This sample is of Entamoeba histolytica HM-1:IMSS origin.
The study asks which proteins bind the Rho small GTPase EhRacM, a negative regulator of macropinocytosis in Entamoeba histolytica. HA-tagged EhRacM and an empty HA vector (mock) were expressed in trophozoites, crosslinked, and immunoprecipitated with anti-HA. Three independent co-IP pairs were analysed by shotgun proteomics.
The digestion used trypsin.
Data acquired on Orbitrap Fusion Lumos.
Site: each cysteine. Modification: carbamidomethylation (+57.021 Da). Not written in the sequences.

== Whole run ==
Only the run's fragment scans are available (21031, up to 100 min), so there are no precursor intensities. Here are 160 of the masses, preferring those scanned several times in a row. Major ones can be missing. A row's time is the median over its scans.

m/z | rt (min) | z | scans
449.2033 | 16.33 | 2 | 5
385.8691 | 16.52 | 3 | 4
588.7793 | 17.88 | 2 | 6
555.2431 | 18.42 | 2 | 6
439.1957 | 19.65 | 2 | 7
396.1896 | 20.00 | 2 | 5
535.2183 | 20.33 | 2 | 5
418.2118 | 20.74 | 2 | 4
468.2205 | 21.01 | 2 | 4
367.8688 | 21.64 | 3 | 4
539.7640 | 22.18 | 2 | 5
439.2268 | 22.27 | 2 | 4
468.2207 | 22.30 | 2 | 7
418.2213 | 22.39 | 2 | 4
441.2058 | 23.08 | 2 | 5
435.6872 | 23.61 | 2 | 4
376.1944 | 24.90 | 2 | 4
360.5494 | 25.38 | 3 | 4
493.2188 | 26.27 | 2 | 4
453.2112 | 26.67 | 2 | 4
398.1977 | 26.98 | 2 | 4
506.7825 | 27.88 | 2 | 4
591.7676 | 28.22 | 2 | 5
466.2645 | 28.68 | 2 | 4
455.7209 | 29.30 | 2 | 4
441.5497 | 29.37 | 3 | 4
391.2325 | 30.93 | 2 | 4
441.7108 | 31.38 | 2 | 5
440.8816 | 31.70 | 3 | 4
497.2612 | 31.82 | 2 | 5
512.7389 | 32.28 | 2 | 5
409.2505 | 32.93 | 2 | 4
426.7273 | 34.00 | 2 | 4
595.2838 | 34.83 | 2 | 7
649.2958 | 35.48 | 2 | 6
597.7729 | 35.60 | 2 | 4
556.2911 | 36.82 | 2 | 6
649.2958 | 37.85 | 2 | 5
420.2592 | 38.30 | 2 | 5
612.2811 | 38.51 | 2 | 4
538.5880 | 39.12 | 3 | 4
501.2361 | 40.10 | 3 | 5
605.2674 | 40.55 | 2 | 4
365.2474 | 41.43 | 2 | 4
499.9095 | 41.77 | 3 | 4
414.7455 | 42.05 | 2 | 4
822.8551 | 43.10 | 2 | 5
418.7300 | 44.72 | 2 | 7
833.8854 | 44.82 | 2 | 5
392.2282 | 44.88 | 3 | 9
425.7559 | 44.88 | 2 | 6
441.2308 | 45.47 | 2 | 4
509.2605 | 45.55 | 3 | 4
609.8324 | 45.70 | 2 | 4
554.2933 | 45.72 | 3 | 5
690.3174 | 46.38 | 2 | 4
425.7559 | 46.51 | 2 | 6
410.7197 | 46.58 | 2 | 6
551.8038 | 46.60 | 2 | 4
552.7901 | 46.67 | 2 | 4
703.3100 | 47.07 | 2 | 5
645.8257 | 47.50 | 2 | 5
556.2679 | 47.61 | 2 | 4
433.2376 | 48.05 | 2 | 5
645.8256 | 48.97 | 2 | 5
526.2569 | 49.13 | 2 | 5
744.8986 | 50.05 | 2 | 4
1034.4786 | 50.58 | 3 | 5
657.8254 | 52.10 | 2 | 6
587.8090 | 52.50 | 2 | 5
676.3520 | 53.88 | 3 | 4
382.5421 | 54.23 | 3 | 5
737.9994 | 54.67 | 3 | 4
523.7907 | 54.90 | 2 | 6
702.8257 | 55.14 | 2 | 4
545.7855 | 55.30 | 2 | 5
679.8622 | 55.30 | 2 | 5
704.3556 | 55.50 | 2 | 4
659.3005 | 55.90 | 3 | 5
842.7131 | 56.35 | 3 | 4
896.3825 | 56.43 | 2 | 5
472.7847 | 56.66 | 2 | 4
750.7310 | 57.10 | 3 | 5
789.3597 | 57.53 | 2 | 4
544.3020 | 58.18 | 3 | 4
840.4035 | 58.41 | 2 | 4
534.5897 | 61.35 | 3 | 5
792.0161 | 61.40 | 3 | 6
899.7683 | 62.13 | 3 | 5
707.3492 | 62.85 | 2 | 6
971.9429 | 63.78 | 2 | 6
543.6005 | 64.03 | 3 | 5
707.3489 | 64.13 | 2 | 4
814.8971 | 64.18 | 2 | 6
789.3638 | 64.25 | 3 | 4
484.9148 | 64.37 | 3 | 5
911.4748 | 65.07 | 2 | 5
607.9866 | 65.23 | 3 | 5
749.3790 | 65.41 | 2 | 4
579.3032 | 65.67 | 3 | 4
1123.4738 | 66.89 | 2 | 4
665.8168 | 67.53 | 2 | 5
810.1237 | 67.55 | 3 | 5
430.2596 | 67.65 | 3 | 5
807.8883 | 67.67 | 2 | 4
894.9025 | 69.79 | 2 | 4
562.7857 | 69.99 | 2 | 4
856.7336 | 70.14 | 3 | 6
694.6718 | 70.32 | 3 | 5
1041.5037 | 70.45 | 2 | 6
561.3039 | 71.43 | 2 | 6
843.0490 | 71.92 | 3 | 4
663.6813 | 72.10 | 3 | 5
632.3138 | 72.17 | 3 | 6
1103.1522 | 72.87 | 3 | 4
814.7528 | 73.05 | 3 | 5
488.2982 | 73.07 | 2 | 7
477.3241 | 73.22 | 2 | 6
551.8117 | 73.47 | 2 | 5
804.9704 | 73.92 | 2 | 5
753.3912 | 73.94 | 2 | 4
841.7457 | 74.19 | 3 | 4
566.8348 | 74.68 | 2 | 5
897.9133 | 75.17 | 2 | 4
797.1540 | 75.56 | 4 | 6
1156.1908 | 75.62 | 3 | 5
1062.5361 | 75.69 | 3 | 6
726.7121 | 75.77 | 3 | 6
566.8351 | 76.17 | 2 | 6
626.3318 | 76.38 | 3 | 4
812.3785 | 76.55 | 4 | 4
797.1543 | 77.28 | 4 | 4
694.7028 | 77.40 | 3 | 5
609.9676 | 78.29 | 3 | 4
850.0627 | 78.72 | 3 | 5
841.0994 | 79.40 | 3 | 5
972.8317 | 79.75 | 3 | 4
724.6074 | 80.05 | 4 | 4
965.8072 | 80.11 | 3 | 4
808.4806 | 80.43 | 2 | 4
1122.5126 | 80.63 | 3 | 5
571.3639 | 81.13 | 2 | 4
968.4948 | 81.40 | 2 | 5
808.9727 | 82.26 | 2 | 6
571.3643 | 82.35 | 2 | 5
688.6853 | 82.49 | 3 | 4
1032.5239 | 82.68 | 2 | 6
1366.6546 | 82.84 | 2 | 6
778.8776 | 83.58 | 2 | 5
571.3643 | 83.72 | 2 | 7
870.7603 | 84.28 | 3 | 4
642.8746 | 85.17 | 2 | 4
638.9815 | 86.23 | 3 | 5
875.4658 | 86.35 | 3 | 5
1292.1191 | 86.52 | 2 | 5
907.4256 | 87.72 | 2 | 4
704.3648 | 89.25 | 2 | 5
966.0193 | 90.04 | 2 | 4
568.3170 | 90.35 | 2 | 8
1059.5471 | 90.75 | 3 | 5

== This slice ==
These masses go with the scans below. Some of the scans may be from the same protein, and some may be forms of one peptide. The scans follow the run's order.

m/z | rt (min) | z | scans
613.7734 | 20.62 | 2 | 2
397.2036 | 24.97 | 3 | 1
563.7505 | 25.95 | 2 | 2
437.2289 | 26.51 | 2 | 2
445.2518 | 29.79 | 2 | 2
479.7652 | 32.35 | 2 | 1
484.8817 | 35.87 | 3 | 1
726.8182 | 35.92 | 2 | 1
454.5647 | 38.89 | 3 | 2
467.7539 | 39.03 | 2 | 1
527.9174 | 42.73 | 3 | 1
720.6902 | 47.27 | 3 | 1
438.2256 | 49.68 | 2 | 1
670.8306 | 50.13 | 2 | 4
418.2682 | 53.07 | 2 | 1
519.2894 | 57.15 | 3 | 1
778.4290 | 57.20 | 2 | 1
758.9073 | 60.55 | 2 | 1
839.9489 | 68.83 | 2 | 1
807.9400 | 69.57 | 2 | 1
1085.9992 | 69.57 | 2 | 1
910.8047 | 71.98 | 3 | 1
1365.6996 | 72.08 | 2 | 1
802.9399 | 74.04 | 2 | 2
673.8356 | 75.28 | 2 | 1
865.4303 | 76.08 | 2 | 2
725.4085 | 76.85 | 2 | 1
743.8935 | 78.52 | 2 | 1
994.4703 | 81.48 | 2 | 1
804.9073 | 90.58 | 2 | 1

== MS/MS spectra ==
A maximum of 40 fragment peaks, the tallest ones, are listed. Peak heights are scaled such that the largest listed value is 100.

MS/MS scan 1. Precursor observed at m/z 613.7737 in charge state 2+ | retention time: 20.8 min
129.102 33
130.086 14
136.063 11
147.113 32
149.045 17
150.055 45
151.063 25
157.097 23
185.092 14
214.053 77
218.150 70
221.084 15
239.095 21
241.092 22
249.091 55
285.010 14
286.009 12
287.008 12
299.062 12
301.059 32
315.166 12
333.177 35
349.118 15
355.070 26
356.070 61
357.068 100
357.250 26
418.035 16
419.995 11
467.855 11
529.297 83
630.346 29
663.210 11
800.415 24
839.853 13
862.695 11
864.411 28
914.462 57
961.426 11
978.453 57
Match: TM[Oxidation]NSM[Oxidation]TPVDAK
How sure: 99%
Competing matches: none in contention
Fragment annotation:
129.102	y1-H2O
130.086	y1-NH3
147.113	y1
185.092	b2-CH4SO
218.150	y2
249.091	b2
315.166	y3-H2O
333.177	y3
349.118	int M[Oxidation]NS
529.297	y5
630.346	y6
800.415	y8-CH4SO
864.411	y8
914.462	y9-CH4SO
961.426	y9-NH3
978.453	y9

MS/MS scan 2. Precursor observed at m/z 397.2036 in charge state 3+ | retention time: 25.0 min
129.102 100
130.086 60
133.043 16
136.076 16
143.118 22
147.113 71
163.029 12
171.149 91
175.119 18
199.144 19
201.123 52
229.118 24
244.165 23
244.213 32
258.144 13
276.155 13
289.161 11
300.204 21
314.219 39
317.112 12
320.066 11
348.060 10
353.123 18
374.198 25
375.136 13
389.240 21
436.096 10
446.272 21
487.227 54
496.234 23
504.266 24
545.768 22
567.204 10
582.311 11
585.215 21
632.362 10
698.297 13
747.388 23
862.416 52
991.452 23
Match: VVEDDKDLEK
How sure: 99%
Competing matches: none in contention
Fragment annotation:
129.102	y1-H2O
130.086	y1-NH3
147.113	y1
171.149	a2
199.144	b2
201.123	int VE-CO
229.118	int VE
258.144	y2-H2O
276.155	y2
374.198	y6 2+
389.240	y3
487.227	y8-H2O 2+
496.234	y8 2+
504.266	y4
545.768	y9 2+
632.362	y5
747.388	y6
862.416	y7
991.452	y8

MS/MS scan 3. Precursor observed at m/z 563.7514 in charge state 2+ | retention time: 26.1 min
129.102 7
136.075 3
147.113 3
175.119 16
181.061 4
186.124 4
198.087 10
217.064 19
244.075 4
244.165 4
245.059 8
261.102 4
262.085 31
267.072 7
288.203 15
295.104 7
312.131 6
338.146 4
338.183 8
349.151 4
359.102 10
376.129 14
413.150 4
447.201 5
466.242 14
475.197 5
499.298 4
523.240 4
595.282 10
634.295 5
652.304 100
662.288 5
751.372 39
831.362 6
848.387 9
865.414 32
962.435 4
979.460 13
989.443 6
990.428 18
Match: M[Oxidation]NNVGEQYR
How sure: 99%
Competing matches: none in contention
Fragment annotation:
136.075	Y immonium
175.119	y1
198.087	b2-CH4SO
244.075	b2-H2O
245.059	b2-NH3
262.085	b2
312.131	b3-CH4SO
338.183	y2
359.102	b3-NH3
376.129	b3
447.201	a4
466.242	y3
475.197	b4
595.282	y4
634.295	y5-H2O
652.304	y5
751.372	y6
848.387	y7-NH3
865.414	y7
962.435	y8-NH3
979.460	y8

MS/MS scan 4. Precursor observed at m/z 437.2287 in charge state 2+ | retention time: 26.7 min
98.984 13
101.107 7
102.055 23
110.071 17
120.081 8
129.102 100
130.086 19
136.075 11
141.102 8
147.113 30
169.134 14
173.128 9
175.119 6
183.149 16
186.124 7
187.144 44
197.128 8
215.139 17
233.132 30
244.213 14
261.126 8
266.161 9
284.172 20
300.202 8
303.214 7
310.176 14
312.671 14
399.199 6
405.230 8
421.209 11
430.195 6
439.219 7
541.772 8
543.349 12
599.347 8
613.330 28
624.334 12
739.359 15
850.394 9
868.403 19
Match: M[Oxidation]LTLDHK
How sure: 99%
Competing matches: none in contention
Fragment annotation:
101.107	K immonium
110.071	H immonium
129.102	y1-H2O
130.086	y1-NH3
147.113	y1
197.128	b2-CH4SO
233.132	a2
261.126	b2
266.161	y2-H2O
284.172	y2
399.199	y3
405.230	parent-CH4SO 2+
613.330	y5
Looks chimeric with: KVTLEDGKEYK (3+, m/z 437.24): y2 310.176, y3 439.219, y5 624.334, y6 739.359, y7 868.403

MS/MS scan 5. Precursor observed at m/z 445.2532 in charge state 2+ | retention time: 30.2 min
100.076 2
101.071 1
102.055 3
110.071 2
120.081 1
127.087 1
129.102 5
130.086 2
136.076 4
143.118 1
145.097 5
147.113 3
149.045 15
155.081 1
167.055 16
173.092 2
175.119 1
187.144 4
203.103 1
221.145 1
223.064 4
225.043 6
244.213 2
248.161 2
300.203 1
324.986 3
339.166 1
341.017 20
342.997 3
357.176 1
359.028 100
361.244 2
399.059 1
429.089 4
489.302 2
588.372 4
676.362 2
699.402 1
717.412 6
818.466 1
Match: ATEVQLTK
How sure: 90%
Competing matches: none in contention
Fragment annotation:
101.071	Q immonium
102.055	E immonium
129.102	y1-H2O
130.086	y1-NH3
145.097	a2
147.113	y1
155.081	b2-H2O
173.092	b2
248.161	y2
361.244	y3
489.302	y4
588.372	y5
699.402	y6-H2O
717.412	y6
818.466	y7

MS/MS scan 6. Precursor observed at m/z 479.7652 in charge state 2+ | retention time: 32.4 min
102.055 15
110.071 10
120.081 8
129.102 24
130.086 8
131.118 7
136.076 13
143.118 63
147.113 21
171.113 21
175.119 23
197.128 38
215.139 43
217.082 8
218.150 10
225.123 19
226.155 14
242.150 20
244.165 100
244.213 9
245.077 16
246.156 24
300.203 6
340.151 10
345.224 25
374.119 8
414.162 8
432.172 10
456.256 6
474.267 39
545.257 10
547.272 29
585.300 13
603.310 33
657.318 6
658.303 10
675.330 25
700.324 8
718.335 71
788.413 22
Match: GIIQSTDPK
How sure: 99%
Competing matches: none in contention
Fragment annotation:
129.102	y1-H2O
130.086	y1-NH3
143.118	a2
147.113	y1
171.113	b2
226.155	y2-H2O
244.165	y2
432.172	int QSTD
547.272	y5
657.318	y6-H2O
658.303	y6-NH3
675.330	y6
788.413	y7
Looks chimeric with: ELDEEVAR (2+, m/z 480.74): y1 175.119, y2 246.156, y3 345.224, y4 474.267, y5 603.310, y6 718.335

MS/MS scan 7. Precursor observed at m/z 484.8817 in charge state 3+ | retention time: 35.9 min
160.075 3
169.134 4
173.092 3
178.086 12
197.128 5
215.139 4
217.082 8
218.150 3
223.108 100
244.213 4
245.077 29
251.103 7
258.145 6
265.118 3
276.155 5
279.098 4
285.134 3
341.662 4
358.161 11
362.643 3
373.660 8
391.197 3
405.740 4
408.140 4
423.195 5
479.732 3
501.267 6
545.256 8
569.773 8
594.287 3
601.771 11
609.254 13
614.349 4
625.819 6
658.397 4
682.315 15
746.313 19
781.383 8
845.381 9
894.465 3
Match: SYDEIVHGM[Oxidation]EEK
How sure: 99%
Competing matches: none in contention
Fragment annotation:
217.082	int DE-CO
223.108	a2
245.077	int DE
251.103	b2
258.145	y2-H2O
276.155	y2
279.098	int YD
341.662	y6-CH4SO 2+
358.161	int DEI
373.660	y6 2+
391.197	y7-CH4SO 2+
408.140	int YDE
423.195	y7 2+
479.732	y8 2+
545.256	y5-CH4SO
569.773	y10-CH4SO 2+
601.771	y10 2+
609.254	y5
682.315	y6-CH4SO
746.313	y6
781.383	y7-CH4SO
845.381	y7
894.465	y8-CH4SO

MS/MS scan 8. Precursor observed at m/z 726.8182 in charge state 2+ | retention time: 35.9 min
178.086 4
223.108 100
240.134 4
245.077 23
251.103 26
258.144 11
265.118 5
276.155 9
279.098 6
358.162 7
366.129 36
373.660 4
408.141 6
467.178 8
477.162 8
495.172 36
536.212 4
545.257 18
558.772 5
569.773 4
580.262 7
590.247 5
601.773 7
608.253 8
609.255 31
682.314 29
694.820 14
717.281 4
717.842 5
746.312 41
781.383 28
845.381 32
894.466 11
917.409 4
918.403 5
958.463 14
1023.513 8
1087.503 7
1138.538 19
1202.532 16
The same neutral mass as scan 7, at another charge and at about the same time. The peaks in common include scan 7's b2, y2, y5, y6, y6 2+, y7 and y10 2+.
Match: SYDEIVHGM[Oxidation]EEK
How sure: 99%
Competing matches: none in contention
Fragment annotation:
223.108	a2
245.077	int DE
251.103	b2
258.144	y2-H2O
276.155	y2
279.098	int YD
358.162	int DEI
366.129	b3
373.660	y6 2+
408.141	int YDE
467.178	a4
477.162	b4-H2O
495.172	b4
545.257	y5-CH4SO
569.773	y10-CH4SO 2+
580.262	a5
590.247	b5-H2O
601.773	y10 2+
608.253	b5
609.255	y5
682.314	y6-CH4SO
694.820	parent-CH4SO 2+
746.312	y6
781.383	y7-CH4SO
845.381	y7
894.466	y8-CH4SO
958.463	y8
1023.513	y9-CH4SO
1087.503	y9
1138.538	y10-CH4SO
1202.532	y10

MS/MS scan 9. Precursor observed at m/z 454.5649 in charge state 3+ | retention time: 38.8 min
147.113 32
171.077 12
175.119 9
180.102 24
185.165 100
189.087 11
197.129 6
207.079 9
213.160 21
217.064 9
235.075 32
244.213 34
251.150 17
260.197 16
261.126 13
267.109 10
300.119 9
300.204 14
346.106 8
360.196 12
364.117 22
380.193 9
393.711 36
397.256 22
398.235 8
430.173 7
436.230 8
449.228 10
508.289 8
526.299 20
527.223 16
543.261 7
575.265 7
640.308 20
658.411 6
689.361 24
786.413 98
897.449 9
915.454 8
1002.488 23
Match: VIM[Oxidation]SEPYEHLK
How sure: 99%
Competing matches: none in contention
Fragment annotation:
147.113	y1
185.165	a2
207.079	int M[Oxidation]S-CO
213.160	b2
217.064	int M[Oxidation]S-H2O
235.075	int M[Oxidation]S
251.150	int HL
260.197	y2
261.126	int IM[Oxidation]
267.109	int EH
346.106	int M[Oxidation]SE-H2O
360.196	b3
364.117	int M[Oxidation]SE
380.193	int EHL
393.711	y6 2+
397.256	y3
430.173	int YEH
449.228	y7-H2O 2+
508.289	y4-H2O
526.299	y4
527.223	int PYEH
575.265	y9 2+
640.308	int PYEHL
689.361	y5
786.413	y6
897.449	y7-H2O
915.454	y7
1002.488	y8

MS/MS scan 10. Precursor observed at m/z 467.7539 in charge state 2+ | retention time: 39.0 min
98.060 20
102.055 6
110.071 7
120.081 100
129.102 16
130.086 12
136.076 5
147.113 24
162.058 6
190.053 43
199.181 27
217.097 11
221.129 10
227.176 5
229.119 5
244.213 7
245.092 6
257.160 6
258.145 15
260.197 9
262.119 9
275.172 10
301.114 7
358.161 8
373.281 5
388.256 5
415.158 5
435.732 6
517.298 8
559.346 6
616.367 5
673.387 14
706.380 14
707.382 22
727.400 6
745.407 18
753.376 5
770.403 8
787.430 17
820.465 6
Match: FNNGEIIK
How sure: 99%
Competing matches: none in contention
Fragment annotation:
102.055	E immonium
120.081	F immonium
129.102	y1-H2O
130.086	y1-NH3
147.113	y1
245.092	b2-NH3
260.197	y2
262.119	b2
301.114	int NGE
373.281	y3
415.158	int NNGE
559.346	y5
673.387	y6
770.403	y7-NH3
787.430	y7

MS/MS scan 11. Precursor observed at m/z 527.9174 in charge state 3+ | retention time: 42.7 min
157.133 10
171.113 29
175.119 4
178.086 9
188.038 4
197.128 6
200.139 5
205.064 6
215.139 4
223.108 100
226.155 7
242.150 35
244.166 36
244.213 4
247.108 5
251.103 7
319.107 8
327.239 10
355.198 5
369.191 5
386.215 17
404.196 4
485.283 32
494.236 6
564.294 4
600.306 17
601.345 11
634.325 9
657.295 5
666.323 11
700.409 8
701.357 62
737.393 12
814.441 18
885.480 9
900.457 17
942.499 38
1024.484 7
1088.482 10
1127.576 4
Match: SYGM[Oxidation]NIYHGGIEPK
How sure: 90%
Competing matches: none in contention
Fragment annotation:
223.108	a2
226.155	y2-H2O
244.166	y2
251.103	b2
319.107	int GM[Oxidation]N
355.198	y3-H2O
564.294	y10 2+
634.325	y12-CH4SO 2+
666.323	y12 2+
737.393	y7
900.457	y8
1127.576	y10
Looks chimeric with: IGAITDVPNR (2+, m/z 528.30): b2 171.113, y1 175.119, b3 242.150, y3 386.215, y4 485.283, y5 600.306, y6 701.357, y7 814.441, y8 885.480, y9 942.499

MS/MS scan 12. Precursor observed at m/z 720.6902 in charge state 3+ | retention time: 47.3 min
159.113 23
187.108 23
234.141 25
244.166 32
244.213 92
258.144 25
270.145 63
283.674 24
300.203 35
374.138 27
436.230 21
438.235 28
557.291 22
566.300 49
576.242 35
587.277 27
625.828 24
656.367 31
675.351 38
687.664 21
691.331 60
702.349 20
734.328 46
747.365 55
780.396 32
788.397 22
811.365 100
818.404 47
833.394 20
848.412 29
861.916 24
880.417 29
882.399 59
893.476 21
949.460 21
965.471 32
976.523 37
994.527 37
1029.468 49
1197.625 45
Match: VSTIHQNITHFAPEM[Oxidation]YQK
How sure: 99%
Competing matches: none in contention
Fragment annotation:
159.113	a2
187.108	b2
258.144	y2-NH3
270.145	b3-H2O
374.138	int PEM[Oxidation]
438.235	y3
557.291	b10-H2O 2+
566.300	b10 2+
675.351	b12 2+
687.664	y17 3+
747.365	y6-CH4SO
780.396	b7
788.397	b14 2+
811.365	y6
818.404	y7-CH4SO
848.412	y14-CH4SO 2+
861.916	b15 2+
880.417	y14 2+
882.399	y7
893.476	b8
965.471	y8-CH4SO
976.523	b9-H2O
994.527	b9
1029.468	y8

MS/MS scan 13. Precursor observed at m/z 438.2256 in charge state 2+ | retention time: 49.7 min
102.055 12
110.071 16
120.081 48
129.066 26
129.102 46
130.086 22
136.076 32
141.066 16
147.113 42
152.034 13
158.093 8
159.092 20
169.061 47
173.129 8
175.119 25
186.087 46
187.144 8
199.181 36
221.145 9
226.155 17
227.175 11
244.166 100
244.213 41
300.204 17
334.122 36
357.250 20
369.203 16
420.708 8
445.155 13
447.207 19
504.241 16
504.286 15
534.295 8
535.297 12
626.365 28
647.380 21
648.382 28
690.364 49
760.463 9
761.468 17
Match: GQWM[Oxidation]IPK
How sure: 99%
Competing matches: none in contention
Fragment annotation:
129.102	y1-H2O
130.086	y1-NH3
147.113	y1
158.093	a2
159.092	W immonium
169.061	b2-NH3
186.087	b2
226.155	y2-H2O
244.166	y2
357.250	y3
447.207	int WM[Oxidation]I
504.286	y4
626.365	y5-CH4SO
690.364	y5

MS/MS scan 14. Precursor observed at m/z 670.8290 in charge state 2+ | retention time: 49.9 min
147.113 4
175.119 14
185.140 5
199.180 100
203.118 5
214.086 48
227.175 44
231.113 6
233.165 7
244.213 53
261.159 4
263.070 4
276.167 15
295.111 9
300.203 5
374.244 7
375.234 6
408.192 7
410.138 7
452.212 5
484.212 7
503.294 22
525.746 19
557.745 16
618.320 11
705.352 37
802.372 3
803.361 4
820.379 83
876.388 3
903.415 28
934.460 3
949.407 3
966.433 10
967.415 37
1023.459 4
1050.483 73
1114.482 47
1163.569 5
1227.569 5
Match: IIFM[Oxidation]DSDQVTR
How sure: 99%
Competing matches: none in contention
Fragment annotation:
175.119	y1
199.180	a2
227.175	b2
233.165	int IF-CO
261.159	int IF
263.070	int M[Oxidation]D
276.167	y2
295.111	int FM[Oxidation]
374.244	b3
375.234	y3
408.192	int IFM[Oxidation]
410.138	int FM[Oxidation]D
452.212	y8-CH4SO 2+
484.212	y8 2+
503.294	y4
525.746	y9-CH4SO 2+
557.745	y9 2+
618.320	y5
705.352	y6
802.372	y7-H2O
820.379	y7
903.415	y8-CH4SO
966.433	b8
967.415	y8
1050.483	y9-CH4SO
1114.482	y9
1163.569	y10-CH4SO
1227.569	y10

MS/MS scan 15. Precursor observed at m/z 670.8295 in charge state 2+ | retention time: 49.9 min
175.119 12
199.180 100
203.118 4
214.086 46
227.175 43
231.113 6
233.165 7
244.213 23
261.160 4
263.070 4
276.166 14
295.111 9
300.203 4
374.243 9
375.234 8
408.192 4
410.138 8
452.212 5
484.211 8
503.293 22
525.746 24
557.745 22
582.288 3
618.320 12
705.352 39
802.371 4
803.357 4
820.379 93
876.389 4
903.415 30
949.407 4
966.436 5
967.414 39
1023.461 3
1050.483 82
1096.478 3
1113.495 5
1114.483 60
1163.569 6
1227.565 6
The same precursor as scan 14 and at about the same time. Shared peaks include that scan's y5, y6, y7, y8, y8 2+, y9, y9 2+ and y10.
Match: IIFM[Oxidation]DSDQVTR
How sure: 99%
Competing matches: none in contention
Fragment annotation:
175.119	y1
199.180	a2
227.175	b2
233.165	int IF-CO
261.160	int IF
263.070	int M[Oxidation]D
276.166	y2
295.111	int FM[Oxidation]
374.243	b3
375.234	y3
408.192	int IFM[Oxidation]
410.138	int FM[Oxidation]D
452.212	y8-CH4SO 2+
484.211	y8 2+
503.293	y4
525.746	y9-CH4SO 2+
557.745	y9 2+
618.320	y5
705.352	y6
802.371	y7-H2O
803.357	y7-NH3
820.379	y7
903.415	y8-CH4SO
967.414	y8
1050.483	y9-CH4SO
1096.478	y9-H2O
1114.483	y9
1163.569	y10-CH4SO
1227.565	y10

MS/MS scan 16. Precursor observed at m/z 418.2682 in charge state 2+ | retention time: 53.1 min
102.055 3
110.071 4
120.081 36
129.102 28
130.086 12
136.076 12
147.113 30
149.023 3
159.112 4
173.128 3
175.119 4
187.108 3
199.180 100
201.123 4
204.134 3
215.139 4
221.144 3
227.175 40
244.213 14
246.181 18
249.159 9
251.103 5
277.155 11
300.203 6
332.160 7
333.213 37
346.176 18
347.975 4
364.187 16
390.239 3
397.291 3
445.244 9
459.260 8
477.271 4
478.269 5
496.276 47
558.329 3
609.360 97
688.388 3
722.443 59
Match: ILIYSVK
How sure: 98%
Competing matches: none in contention
Fragment annotation:
129.102	y1-H2O
130.086	y1-NH3
136.076	Y immonium
147.113	y1
159.112	int SV-CO
187.108	int SV
199.180	a2
227.175	b2
246.181	y2
249.159	int IY-CO
251.103	int YS
277.155	int IY
333.213	y3
346.176	int IYS-H2O
364.187	int IYS
390.239	int LIY
477.271	int LIYS
478.269	y4-H2O
496.276	y4
609.360	y5
722.443	y6

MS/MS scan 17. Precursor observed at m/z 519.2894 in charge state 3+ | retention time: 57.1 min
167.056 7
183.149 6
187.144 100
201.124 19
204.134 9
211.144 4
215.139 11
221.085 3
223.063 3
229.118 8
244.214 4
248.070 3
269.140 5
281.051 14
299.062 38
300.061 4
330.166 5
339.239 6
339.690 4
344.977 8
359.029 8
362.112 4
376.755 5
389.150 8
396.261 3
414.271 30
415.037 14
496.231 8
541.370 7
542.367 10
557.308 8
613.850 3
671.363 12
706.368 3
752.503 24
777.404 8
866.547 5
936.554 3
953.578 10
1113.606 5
Match: TIDLCSNPIKPLGK
How sure: 99%
Competing matches: none in contention
Fragment annotation:
183.149	int PI-CO
187.144	a2
201.124	int ID-CO
204.134	y2
211.144	int PI
215.139	b2
229.118	int ID
248.070	int CS
330.166	b3
339.239	int PIK
362.112	int CSN
376.755	y7 2+
389.150	int DLC
396.261	y4-H2O
414.271	y4
542.367	y5
557.308	y10 2+
613.850	y11 2+
671.363	y12 2+
752.503	y7
866.547	y8
936.554	y9-NH3
953.578	y9
1113.606	y10

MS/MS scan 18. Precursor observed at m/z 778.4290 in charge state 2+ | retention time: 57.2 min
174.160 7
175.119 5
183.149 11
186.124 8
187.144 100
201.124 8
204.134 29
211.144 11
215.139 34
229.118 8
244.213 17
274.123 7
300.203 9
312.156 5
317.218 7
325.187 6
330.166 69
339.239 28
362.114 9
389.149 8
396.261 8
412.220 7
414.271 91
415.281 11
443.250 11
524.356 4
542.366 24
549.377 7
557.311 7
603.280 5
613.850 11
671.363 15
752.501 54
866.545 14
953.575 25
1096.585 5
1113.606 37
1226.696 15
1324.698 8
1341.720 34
The same neutral mass as scan 17, in a different charge state and at about the same time. Shared peaks include scan 17's y5, y7, y8, y9, y10, y10 2+, y11 2+ and y12 2+.
Match: TIDLCSNPIKPLGK
How sure: 99%
Competing matches: none in contention
Fragment annotation:
183.149	int PI-CO
186.124	y2-H2O
187.144	a2
201.124	int ID-CO
204.134	y2
211.144	int PI
215.139	b2
229.118	int ID
274.123	int LC
312.156	b3-H2O
317.218	y3
325.187	int NPI
330.166	b3
339.239	int PIK
362.114	int CSN
389.149	int DLC
396.261	y4-H2O
412.220	int SNPI
414.271	y4
443.250	b4
542.366	y5
549.377	int PIKPL
557.311	y10 2+
603.280	b5
613.850	y11 2+
671.363	y12 2+
752.501	y7
866.545	y8
953.575	y9
1096.585	y10-NH3
1113.606	y10
1226.696	y11
1324.698	y12-NH3
1341.720	y12

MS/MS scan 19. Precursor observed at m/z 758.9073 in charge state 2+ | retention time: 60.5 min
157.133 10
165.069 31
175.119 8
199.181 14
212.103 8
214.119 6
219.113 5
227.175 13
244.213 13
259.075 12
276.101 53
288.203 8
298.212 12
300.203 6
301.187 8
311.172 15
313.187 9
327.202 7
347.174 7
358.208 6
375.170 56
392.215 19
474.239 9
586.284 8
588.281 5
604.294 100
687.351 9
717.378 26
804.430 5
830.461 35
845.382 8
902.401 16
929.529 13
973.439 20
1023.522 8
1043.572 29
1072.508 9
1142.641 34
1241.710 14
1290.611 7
Match: M[Oxidation]QVVNVLLPDGSTK
How sure: 99%
Competing matches: none in contention
Fragment annotation:
199.181	int LL-CO
212.103	b2-CH4SO
214.119	int VN
227.175	int LL
259.075	b2-NH3
276.101	b2
311.172	b3-CH4SO
313.187	int VVN
327.202	int QVV
347.174	a3
375.170	b3
392.215	y4
474.239	b4
586.284	y6-H2O
588.281	b5
604.294	y6
687.351	b6
717.378	y7
830.461	y8
929.529	y9
1043.572	y10
1142.641	y11
1241.710	y12

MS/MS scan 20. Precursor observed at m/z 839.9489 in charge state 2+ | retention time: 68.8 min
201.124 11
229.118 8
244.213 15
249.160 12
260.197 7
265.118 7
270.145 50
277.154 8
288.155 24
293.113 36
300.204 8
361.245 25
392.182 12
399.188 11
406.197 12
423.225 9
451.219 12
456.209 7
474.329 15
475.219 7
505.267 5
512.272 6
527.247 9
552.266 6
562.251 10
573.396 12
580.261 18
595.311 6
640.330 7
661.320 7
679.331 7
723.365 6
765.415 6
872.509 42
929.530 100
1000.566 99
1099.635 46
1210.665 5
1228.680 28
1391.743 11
Match: SSLYEVAGPSDVITLK
How sure: 99%
Competing matches: none in contention
Fragment annotation:
201.124	int SL
229.118	int EV
249.160	int LY-CO
260.197	y2
265.118	int YE-CO
270.145	b3-H2O
277.154	int LY
288.155	b3
293.113	int YE
361.245	y3
392.182	int YEV
399.188	int PSDV
406.197	int LYE
423.225	a4
451.219	b4
474.329	y4
505.267	int LYEV
512.272	int PSDVI
552.266	a5
562.251	b5-H2O
573.396	y5
580.261	b5
661.320	b6-H2O
679.331	b6
872.509	y8
929.530	y9
1000.566	y10
1099.635	y11
1210.665	y12-H2O
1228.680	y12
1391.743	y13

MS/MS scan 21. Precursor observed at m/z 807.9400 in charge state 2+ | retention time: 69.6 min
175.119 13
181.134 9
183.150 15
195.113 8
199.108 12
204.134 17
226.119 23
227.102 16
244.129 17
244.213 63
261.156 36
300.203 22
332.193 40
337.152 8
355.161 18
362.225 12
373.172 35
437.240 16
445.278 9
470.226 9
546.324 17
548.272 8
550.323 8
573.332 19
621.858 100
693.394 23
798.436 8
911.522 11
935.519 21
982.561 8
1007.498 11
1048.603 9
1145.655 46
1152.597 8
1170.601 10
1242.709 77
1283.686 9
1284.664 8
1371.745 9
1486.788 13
Match: KDEPPIEIFTIAGGK
How sure: 99%
Competing matches: none in contention
Fragment annotation:
195.113	int PP
204.134	y2
226.119	b2-H2O
227.102	b2-NH3
244.129	b2
261.156	y3
332.193	y4
355.161	b3-H2O
373.172	b3
437.240	int EPPI
445.278	y5
470.226	b4
546.324	y6
550.323	int PPIEI
573.332	y11 2+
621.858	y12 2+
693.394	y7
935.519	y9
1048.603	y10
1145.655	y11
1152.597	b10-H2O
1170.601	b10
1242.709	y12
1283.686	b11
1371.745	y13
1486.788	y14

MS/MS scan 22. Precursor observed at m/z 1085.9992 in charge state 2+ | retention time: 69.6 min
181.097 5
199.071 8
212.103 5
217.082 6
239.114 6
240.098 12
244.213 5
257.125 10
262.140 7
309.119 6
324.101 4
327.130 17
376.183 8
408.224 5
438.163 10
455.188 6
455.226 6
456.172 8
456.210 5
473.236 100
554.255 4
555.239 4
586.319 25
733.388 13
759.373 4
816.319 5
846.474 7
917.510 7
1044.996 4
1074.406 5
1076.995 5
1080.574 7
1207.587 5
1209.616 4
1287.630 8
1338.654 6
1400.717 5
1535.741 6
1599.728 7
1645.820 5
Match: QQSEVNM[Oxidation]EEYALFLPNDK
How sure: 99%
Competing matches: none in contention
Fragment annotation:
199.071	int SE-H2O
212.103	int PN
217.082	int SE
239.114	b2-H2O
240.098	b2-NH3
257.125	b2
262.140	y2
327.130	b3-NH3
376.183	y3
455.188	b4-H2O
455.226	y4-H2O
456.172	b4-NH3
456.210	y4-NH3
473.236	y4
554.255	b5-H2O
555.239	b5-NH3
586.319	y5
733.388	y6
816.319	b7-NH3
846.474	y7
917.510	y8
1074.406	b9-NH3
1076.995	parent-H2O 2+
1080.574	y9
1209.616	y10
1338.654	y11
1535.741	y13-CH4SO
1599.728	y13

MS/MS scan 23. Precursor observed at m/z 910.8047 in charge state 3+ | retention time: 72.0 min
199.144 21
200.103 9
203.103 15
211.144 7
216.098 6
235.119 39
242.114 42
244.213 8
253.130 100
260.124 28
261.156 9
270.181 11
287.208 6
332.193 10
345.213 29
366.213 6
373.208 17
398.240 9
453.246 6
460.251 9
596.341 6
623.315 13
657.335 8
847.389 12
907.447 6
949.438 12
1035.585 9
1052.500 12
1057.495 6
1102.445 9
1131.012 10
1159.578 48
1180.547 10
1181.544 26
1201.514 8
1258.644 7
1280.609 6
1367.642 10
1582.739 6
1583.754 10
Match: VVAQPTPLTQISQSVESNDIYQANK
How sure: 99%
Competing matches: none in contention
Fragment annotation:
199.144	b2
261.156	y2
270.181	b3
332.193	y3
398.240	b4
460.251	y4
596.341	b6
623.315	y5
1035.585	b10
1052.500	y9
1181.544	y10
1280.609	y11
1367.642	y12
1582.739	y14
1583.754	y14 iso1

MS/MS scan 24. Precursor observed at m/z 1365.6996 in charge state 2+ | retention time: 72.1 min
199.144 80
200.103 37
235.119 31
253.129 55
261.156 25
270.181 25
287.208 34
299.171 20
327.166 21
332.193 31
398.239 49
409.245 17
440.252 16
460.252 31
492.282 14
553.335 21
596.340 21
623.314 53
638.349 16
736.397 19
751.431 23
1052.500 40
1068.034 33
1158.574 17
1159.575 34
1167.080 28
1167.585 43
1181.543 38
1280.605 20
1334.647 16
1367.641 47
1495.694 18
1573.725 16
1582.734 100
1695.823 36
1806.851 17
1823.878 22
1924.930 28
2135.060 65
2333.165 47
Same neutral mass as scan 23, at another charge and at about the same time. The peaks in common include scan 23's y3, y4, y5, y9, y10, y11, y12 and y14.
Match: VVAQPTPLTQISQSVESNDIYQANK
How sure: 99%
Competing matches: none in contention
Fragment annotation:
199.144	b2
200.103	int AQ
261.156	y2
270.181	b3
299.171	int VAQ
327.166	int QPT
332.193	y3
398.239	b4
409.245	int PTPL
440.252	int PLTQ
460.252	y4
553.335	int PLTQI
596.340	b6
623.314	y5
638.349	int PTPLTQ
736.397	y6
1052.500	y9
1068.034	y19 2+
1158.574	y21-NH3 2+
1167.080	y21 2+
1167.585	y21 2+ iso1
1181.543	y10
1280.605	y11
1367.641	y12
1495.694	y13
1582.734	y14
1695.823	y15
1806.851	y16-NH3
1823.878	y16
1924.930	y17
2135.060	y19
2333.165	y21

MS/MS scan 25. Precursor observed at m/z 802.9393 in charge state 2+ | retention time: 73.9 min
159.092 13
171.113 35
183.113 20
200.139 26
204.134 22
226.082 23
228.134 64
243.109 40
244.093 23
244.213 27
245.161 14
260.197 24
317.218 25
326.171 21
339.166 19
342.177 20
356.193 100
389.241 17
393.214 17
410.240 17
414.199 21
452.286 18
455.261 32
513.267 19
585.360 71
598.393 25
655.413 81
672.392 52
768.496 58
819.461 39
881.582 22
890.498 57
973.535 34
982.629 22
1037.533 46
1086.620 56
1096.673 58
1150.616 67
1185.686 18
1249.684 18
Match: LNQVLM[Oxidation]AFSPVELK
How sure: 99%
Competing matches: none in contention
Fragment annotation:
200.139	a2
228.134	b2
243.109	int NQ
260.197	y2
326.171	int PVE
339.166	b3-NH3
342.177	int NQV
356.193	b3
389.241	y3
455.261	b4
585.360	y5
672.392	y6
819.461	y7
890.498	y8
973.535	y9-CH4SO
1037.533	y9
1086.620	y10-CH4SO
1150.616	y10
1185.686	y11-CH4SO
1249.684	y11

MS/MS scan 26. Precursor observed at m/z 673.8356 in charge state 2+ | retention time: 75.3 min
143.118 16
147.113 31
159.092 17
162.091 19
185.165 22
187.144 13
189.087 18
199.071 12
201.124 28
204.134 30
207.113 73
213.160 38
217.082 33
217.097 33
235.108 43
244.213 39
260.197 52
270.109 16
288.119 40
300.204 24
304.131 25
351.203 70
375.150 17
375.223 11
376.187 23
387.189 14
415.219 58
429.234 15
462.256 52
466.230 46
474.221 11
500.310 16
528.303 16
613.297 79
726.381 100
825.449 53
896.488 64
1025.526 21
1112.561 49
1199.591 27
Match: FSSEAVIFDFGK
How sure: 99%
Competing matches: none in contention
Fragment annotation:
147.113	y1
185.165	int VI-CO
189.087	int SE-CO
199.071	int SE-H2O
204.134	y2
207.113	a2
213.160	int VI
217.082	int SE
217.097	b2-H2O
235.108	b2
270.109	int SEA-H2O
288.119	int SEA
304.131	b3-H2O
351.203	y3
375.150	int SSEA
376.187	int IFD
387.189	int SEAV
466.230	y4
613.297	y5
726.381	y6
825.449	y7
896.488	y8
1025.526	y9
1112.561	y10
1199.591	y11

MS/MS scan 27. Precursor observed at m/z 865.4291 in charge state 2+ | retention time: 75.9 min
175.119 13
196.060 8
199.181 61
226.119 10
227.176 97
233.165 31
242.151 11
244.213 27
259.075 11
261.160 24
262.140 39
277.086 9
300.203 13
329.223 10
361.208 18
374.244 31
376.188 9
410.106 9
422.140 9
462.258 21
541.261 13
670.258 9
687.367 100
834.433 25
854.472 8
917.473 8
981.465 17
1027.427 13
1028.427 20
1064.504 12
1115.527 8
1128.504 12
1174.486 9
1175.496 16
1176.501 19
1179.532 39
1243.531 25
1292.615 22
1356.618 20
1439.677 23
Match: ILFLDM[Oxidation]M[Oxidation]FPQTVDK
How sure: 99%
Competing matches: none in contention
Fragment annotation:
199.181	a2
226.119	int PQ
227.176	b2
233.165	int LF-CO
261.160	int LF
262.140	y2
361.208	y3
374.244	b3
376.188	int FLD
410.106	int DM[Oxidation]M[Oxidation]
462.258	y4
541.261	int PQTVD
687.367	y6
834.433	y7
917.473	y8-CH4SO
981.465	y8
1064.504	y9-CH4SO
1128.504	y9
1179.532	y10-CH4SO
1243.531	y10
1292.615	y11-CH4SO
1356.618	y11

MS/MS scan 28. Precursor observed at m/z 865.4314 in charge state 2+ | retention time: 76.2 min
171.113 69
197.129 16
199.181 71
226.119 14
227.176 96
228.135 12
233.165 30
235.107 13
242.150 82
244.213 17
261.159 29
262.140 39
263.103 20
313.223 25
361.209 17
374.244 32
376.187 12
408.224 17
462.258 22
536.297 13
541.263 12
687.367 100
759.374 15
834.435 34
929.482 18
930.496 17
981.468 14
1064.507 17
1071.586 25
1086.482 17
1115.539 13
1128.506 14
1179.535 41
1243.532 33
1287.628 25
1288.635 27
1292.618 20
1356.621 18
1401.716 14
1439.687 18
The same precursor as scan 27 and at about the same time. Recurring here: scan 27's y3, y4, y6, y7, y8, y9, y10 and y11.
Match: ILFLDM[Oxidation]M[Oxidation]FPQTVDK
How sure: 99%
Competing matches: none in contention
Fragment annotation:
199.181	a2
226.119	int PQ
227.176	b2
233.165	int LF-CO
261.159	int LF
262.140	y2
361.209	y3
374.244	b3
376.187	int FLD
462.258	y4
541.263	int PQTVD
687.367	y6
834.435	y7
981.468	y8
1064.507	y9-CH4SO
1128.506	y9
1179.535	y10-CH4SO
1243.532	y10
1292.618	y11-CH4SO
1356.621	y11
1439.687	y12-CH4SO

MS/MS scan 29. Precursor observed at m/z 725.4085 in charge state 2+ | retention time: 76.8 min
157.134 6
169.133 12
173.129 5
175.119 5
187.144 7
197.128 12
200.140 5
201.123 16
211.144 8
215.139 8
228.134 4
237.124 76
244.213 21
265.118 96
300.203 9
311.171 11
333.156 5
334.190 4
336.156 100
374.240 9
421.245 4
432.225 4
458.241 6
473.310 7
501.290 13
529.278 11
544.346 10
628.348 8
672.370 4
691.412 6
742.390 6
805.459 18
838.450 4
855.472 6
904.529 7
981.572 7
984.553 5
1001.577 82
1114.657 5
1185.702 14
Match: TYALPVNFAVNLK
How sure: 99%
Competing matches: none in contention
Fragment annotation:
169.133	int PV-CO
197.128	int PV
200.140	int NL-CO
211.144	int LP
228.134	int NL
237.124	a2
265.118	b2
311.171	int PVN
333.156	int NFA
336.156	b3
374.240	y3
432.225	int VNFA
458.241	int PVNF
473.310	y4
501.290	y9 2+
529.278	int PVNFA
544.346	y5
628.348	int PVNFAV
691.412	y6
805.459	y7
904.529	y8
984.553	y9-NH3
1001.577	y9
1114.657	y10
1185.702	y11

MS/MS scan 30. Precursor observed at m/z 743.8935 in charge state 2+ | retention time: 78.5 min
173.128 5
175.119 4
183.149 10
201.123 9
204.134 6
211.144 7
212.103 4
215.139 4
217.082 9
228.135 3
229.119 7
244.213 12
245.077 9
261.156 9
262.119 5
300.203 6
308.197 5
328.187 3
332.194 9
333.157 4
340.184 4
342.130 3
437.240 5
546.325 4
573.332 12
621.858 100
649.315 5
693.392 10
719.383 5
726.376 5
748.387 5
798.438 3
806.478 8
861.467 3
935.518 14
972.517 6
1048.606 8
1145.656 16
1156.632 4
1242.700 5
Relative to scan 21, the neutral mass is about 128.09 Da lighter. The peaks in common include that scan's y6, y7, y9, y10, y11, y11 2+, y12 and y12 2+. Moved by the same mass: scan 21's b3 to 245.077 (b2 here), b4 to 342.130 (b3 here).
Match: DEPPIEIFTIAGGK
How sure: 99%
Competing matches: none in contention
Fragment annotation:
183.149	int PI-CO
204.134	y2
211.144	int PI
215.139	int TI
217.082	a2
245.077	b2
261.156	y3
308.197	int PPI
332.194	y4
340.184	int PIE
342.130	b3
437.240	int EPPI
546.325	y6
573.332	y11 2+
621.858	y12 2+
693.392	y7
806.478	y8
935.518	y9
1048.606	y10
1145.656	y11
1242.700	y12

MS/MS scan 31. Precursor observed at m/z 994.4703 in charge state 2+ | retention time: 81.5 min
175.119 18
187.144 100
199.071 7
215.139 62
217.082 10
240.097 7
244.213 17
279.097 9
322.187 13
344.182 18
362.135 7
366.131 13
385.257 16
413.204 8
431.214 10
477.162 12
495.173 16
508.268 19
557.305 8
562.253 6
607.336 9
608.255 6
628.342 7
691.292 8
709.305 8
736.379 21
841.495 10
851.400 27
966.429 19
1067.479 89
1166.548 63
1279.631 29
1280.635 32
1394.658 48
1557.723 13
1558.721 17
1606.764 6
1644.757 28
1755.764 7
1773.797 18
Match: TIESYDLVTDDEVWFR
How sure: 99%
Competing matches: none in contention
Fragment annotation:
175.119	y1
187.144	a2
199.071	int ES-H2O
215.139	b2
217.082	int ES
279.097	int YD
322.187	y2
344.182	b3
366.131	int SYD
413.204	b4-H2O
431.214	b4
495.173	int ESYD
508.268	y3
607.336	y4
691.292	b6-H2O
709.305	b6
736.379	y5
851.400	y6
966.429	y7
1067.479	y8
1166.548	y9
1279.631	y10
1280.635	y10 iso1
1394.658	y11
1557.723	y12
1558.721	y12 iso1
1644.757	y13
1773.797	y14

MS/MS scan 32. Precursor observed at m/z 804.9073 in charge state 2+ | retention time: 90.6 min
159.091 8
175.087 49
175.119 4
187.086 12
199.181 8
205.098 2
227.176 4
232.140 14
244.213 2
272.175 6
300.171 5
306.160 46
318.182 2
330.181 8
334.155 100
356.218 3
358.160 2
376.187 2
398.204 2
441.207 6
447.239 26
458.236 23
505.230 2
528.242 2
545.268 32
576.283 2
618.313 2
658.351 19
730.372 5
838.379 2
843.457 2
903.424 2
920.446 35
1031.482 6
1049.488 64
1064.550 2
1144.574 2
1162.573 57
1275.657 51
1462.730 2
Match: FWLIEDFLSPEGR
How sure: 99%
Competing matches: none in contention
Fragment annotation:
159.091	W immonium
175.119	y1
199.181	int LI-CO
227.176	int LI
232.140	y2
272.175	int WL-CO
300.171	int WL
306.160	a2
334.155	b2
356.218	int LIE
358.160	int IED
376.187	int DFL
441.207	y4-NH3
447.239	b3
458.236	y4
505.230	int IEDF
528.242	y5-NH3
545.268	y5
658.351	y6
903.424	y8-NH3
920.446	y8
1031.482	y9-H2O
1049.488	y9
1064.550	b8
1162.573	y10
1275.657	y11

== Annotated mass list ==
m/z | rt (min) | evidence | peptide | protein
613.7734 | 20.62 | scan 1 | TM[Oxidation]NSM[Oxidation]TPVDAK | Filopodin, putative (C4M9P2)
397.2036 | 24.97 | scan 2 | VVEDDKDLEK | Filopodin, putative (C4M9P2)
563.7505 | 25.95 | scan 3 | M[Oxidation]NNVGEQYR | UDP-glucose:glycoprotein glucosyltransferase, putative (C4M0W6)
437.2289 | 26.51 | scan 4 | M[Oxidation]LTLDHK | Filopodin, putative (C4M9P2)
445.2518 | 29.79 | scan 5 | ATEVQLTK | Filopodin, putative (C4M9P2)
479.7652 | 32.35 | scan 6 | GIIQSTDPK | Filopodin, putative (C4M9P2)
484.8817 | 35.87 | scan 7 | SYDEIVHGM[Oxidation]EEK | UDP-glucose:glycoprotein glucosyltransferase, putative (C4M0W6)
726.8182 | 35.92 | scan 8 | SYDEIVHGM[Oxidation]EEK | UDP-glucose:glycoprotein glucosyltransferase, putative (C4M0W6)
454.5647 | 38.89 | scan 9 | VIM[Oxidation]SEPYEHLK | Filopodin, putative (C4M9P2)
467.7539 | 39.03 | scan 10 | FNNGEIIK | Filopodin, putative (C4M9P2)
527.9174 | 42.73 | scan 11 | SYGM[Oxidation]NIYHGGIEPK | Filopodin, putative (C4M9P2)
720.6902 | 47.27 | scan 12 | VSTIHQNITHFAPEM[Oxidation]YQK | Filopodin, putative (C4M9P2)
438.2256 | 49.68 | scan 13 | GQWM[Oxidation]IPK | Filopodin, putative (C4M9P2)
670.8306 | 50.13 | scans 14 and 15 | IIFM[Oxidation]DSDQVTR | UDP-glucose:glycoprotein glucosyltransferase, putative (C4M0W6)
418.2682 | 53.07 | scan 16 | ILIYSVK | UDP-glucose:glycoprotein glucosyltransferase, putative (C4M0W6)
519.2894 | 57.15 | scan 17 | TIDLCSNPIKPLGK | UDP-glucose:glycoprotein glucosyltransferase, putative (C4M0W6)
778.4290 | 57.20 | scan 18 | TIDLCSNPIKPLGK | UDP-glucose:glycoprotein glucosyltransferase, putative (C4M0W6)
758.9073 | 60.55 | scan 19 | M[Oxidation]QVVNVLLPDGSTK | Filopodin, putative (C4M9P2)
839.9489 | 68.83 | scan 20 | SSLYEVAGPSDVITLK | Filopodin, putative (C4M9P2)
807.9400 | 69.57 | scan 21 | KDEPPIEIFTIAGGK | UDP-glucose:glycoprotein glucosyltransferase, putative (C4M0W6)
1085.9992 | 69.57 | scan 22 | QQSEVNM[Oxidation]EEYALFLPNDK | Filopodin, putative (C4M9P2)
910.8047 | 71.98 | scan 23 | VVAQPTPLTQISQSVESNDIYQANK | Filopodin, putative (C4M9P2)
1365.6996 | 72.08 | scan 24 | VVAQPTPLTQISQSVESNDIYQANK | Filopodin, putative (C4M9P2)
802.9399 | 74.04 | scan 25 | LNQVLM[Oxidation]AFSPVELK | Filopodin, putative (C4M9P2)
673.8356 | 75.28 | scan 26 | FSSEAVIFDFGK | Filopodin, putative (C4M9P2)
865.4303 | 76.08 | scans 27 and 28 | ILFLDM[Oxidation]M[Oxidation]FPQTVDK | UDP-glucose:glycoprotein glucosyltransferase, putative (C4M0W6)
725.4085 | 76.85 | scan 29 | TYALPVNFAVNLK | Filopodin, putative (C4M9P2)
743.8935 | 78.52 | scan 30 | DEPPIEIFTIAGGK | UDP-glucose:glycoprotein glucosyltransferase, putative (C4M0W6)
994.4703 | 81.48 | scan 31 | TIESYDLVTDDEVWFR | Filopodin, putative (C4M9P2)
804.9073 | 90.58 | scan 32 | FWLIEDFLSPEGR | UDP-glucose:glycoprotein glucosyltransferase, putative (C4M0W6)

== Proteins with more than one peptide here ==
- Scans 1, 2, 4, 5, 6, 9, 10, 11, 12, 13, 19, 20, 22, 23, 24, 25, 26, 29 and 31: 18 peptides of Filopodin, putative (EHI_080740, C4M9P2). These scans cover residues 26-43, 48-54, 56-71, 74-87, 131-146, 208-225, 238-248, 260-282, 286-317, 321-340, 367-384 and 400-437 of its 1356 residues.
- Scans 3, 7, 8, 14, 15, 16, 17, 18, 21, 27, 28, 30 and 32: 9 peptides of UDP-glucose:glycoprotein glucosyltransferase, putative (EHI_015280, C4M0W6). These scans cover residues 996-1010, 1018-1024, 1033-1045, 1085-1109, 1175-1183, 1237-1250 and 1263-1274 of its 1281 residues.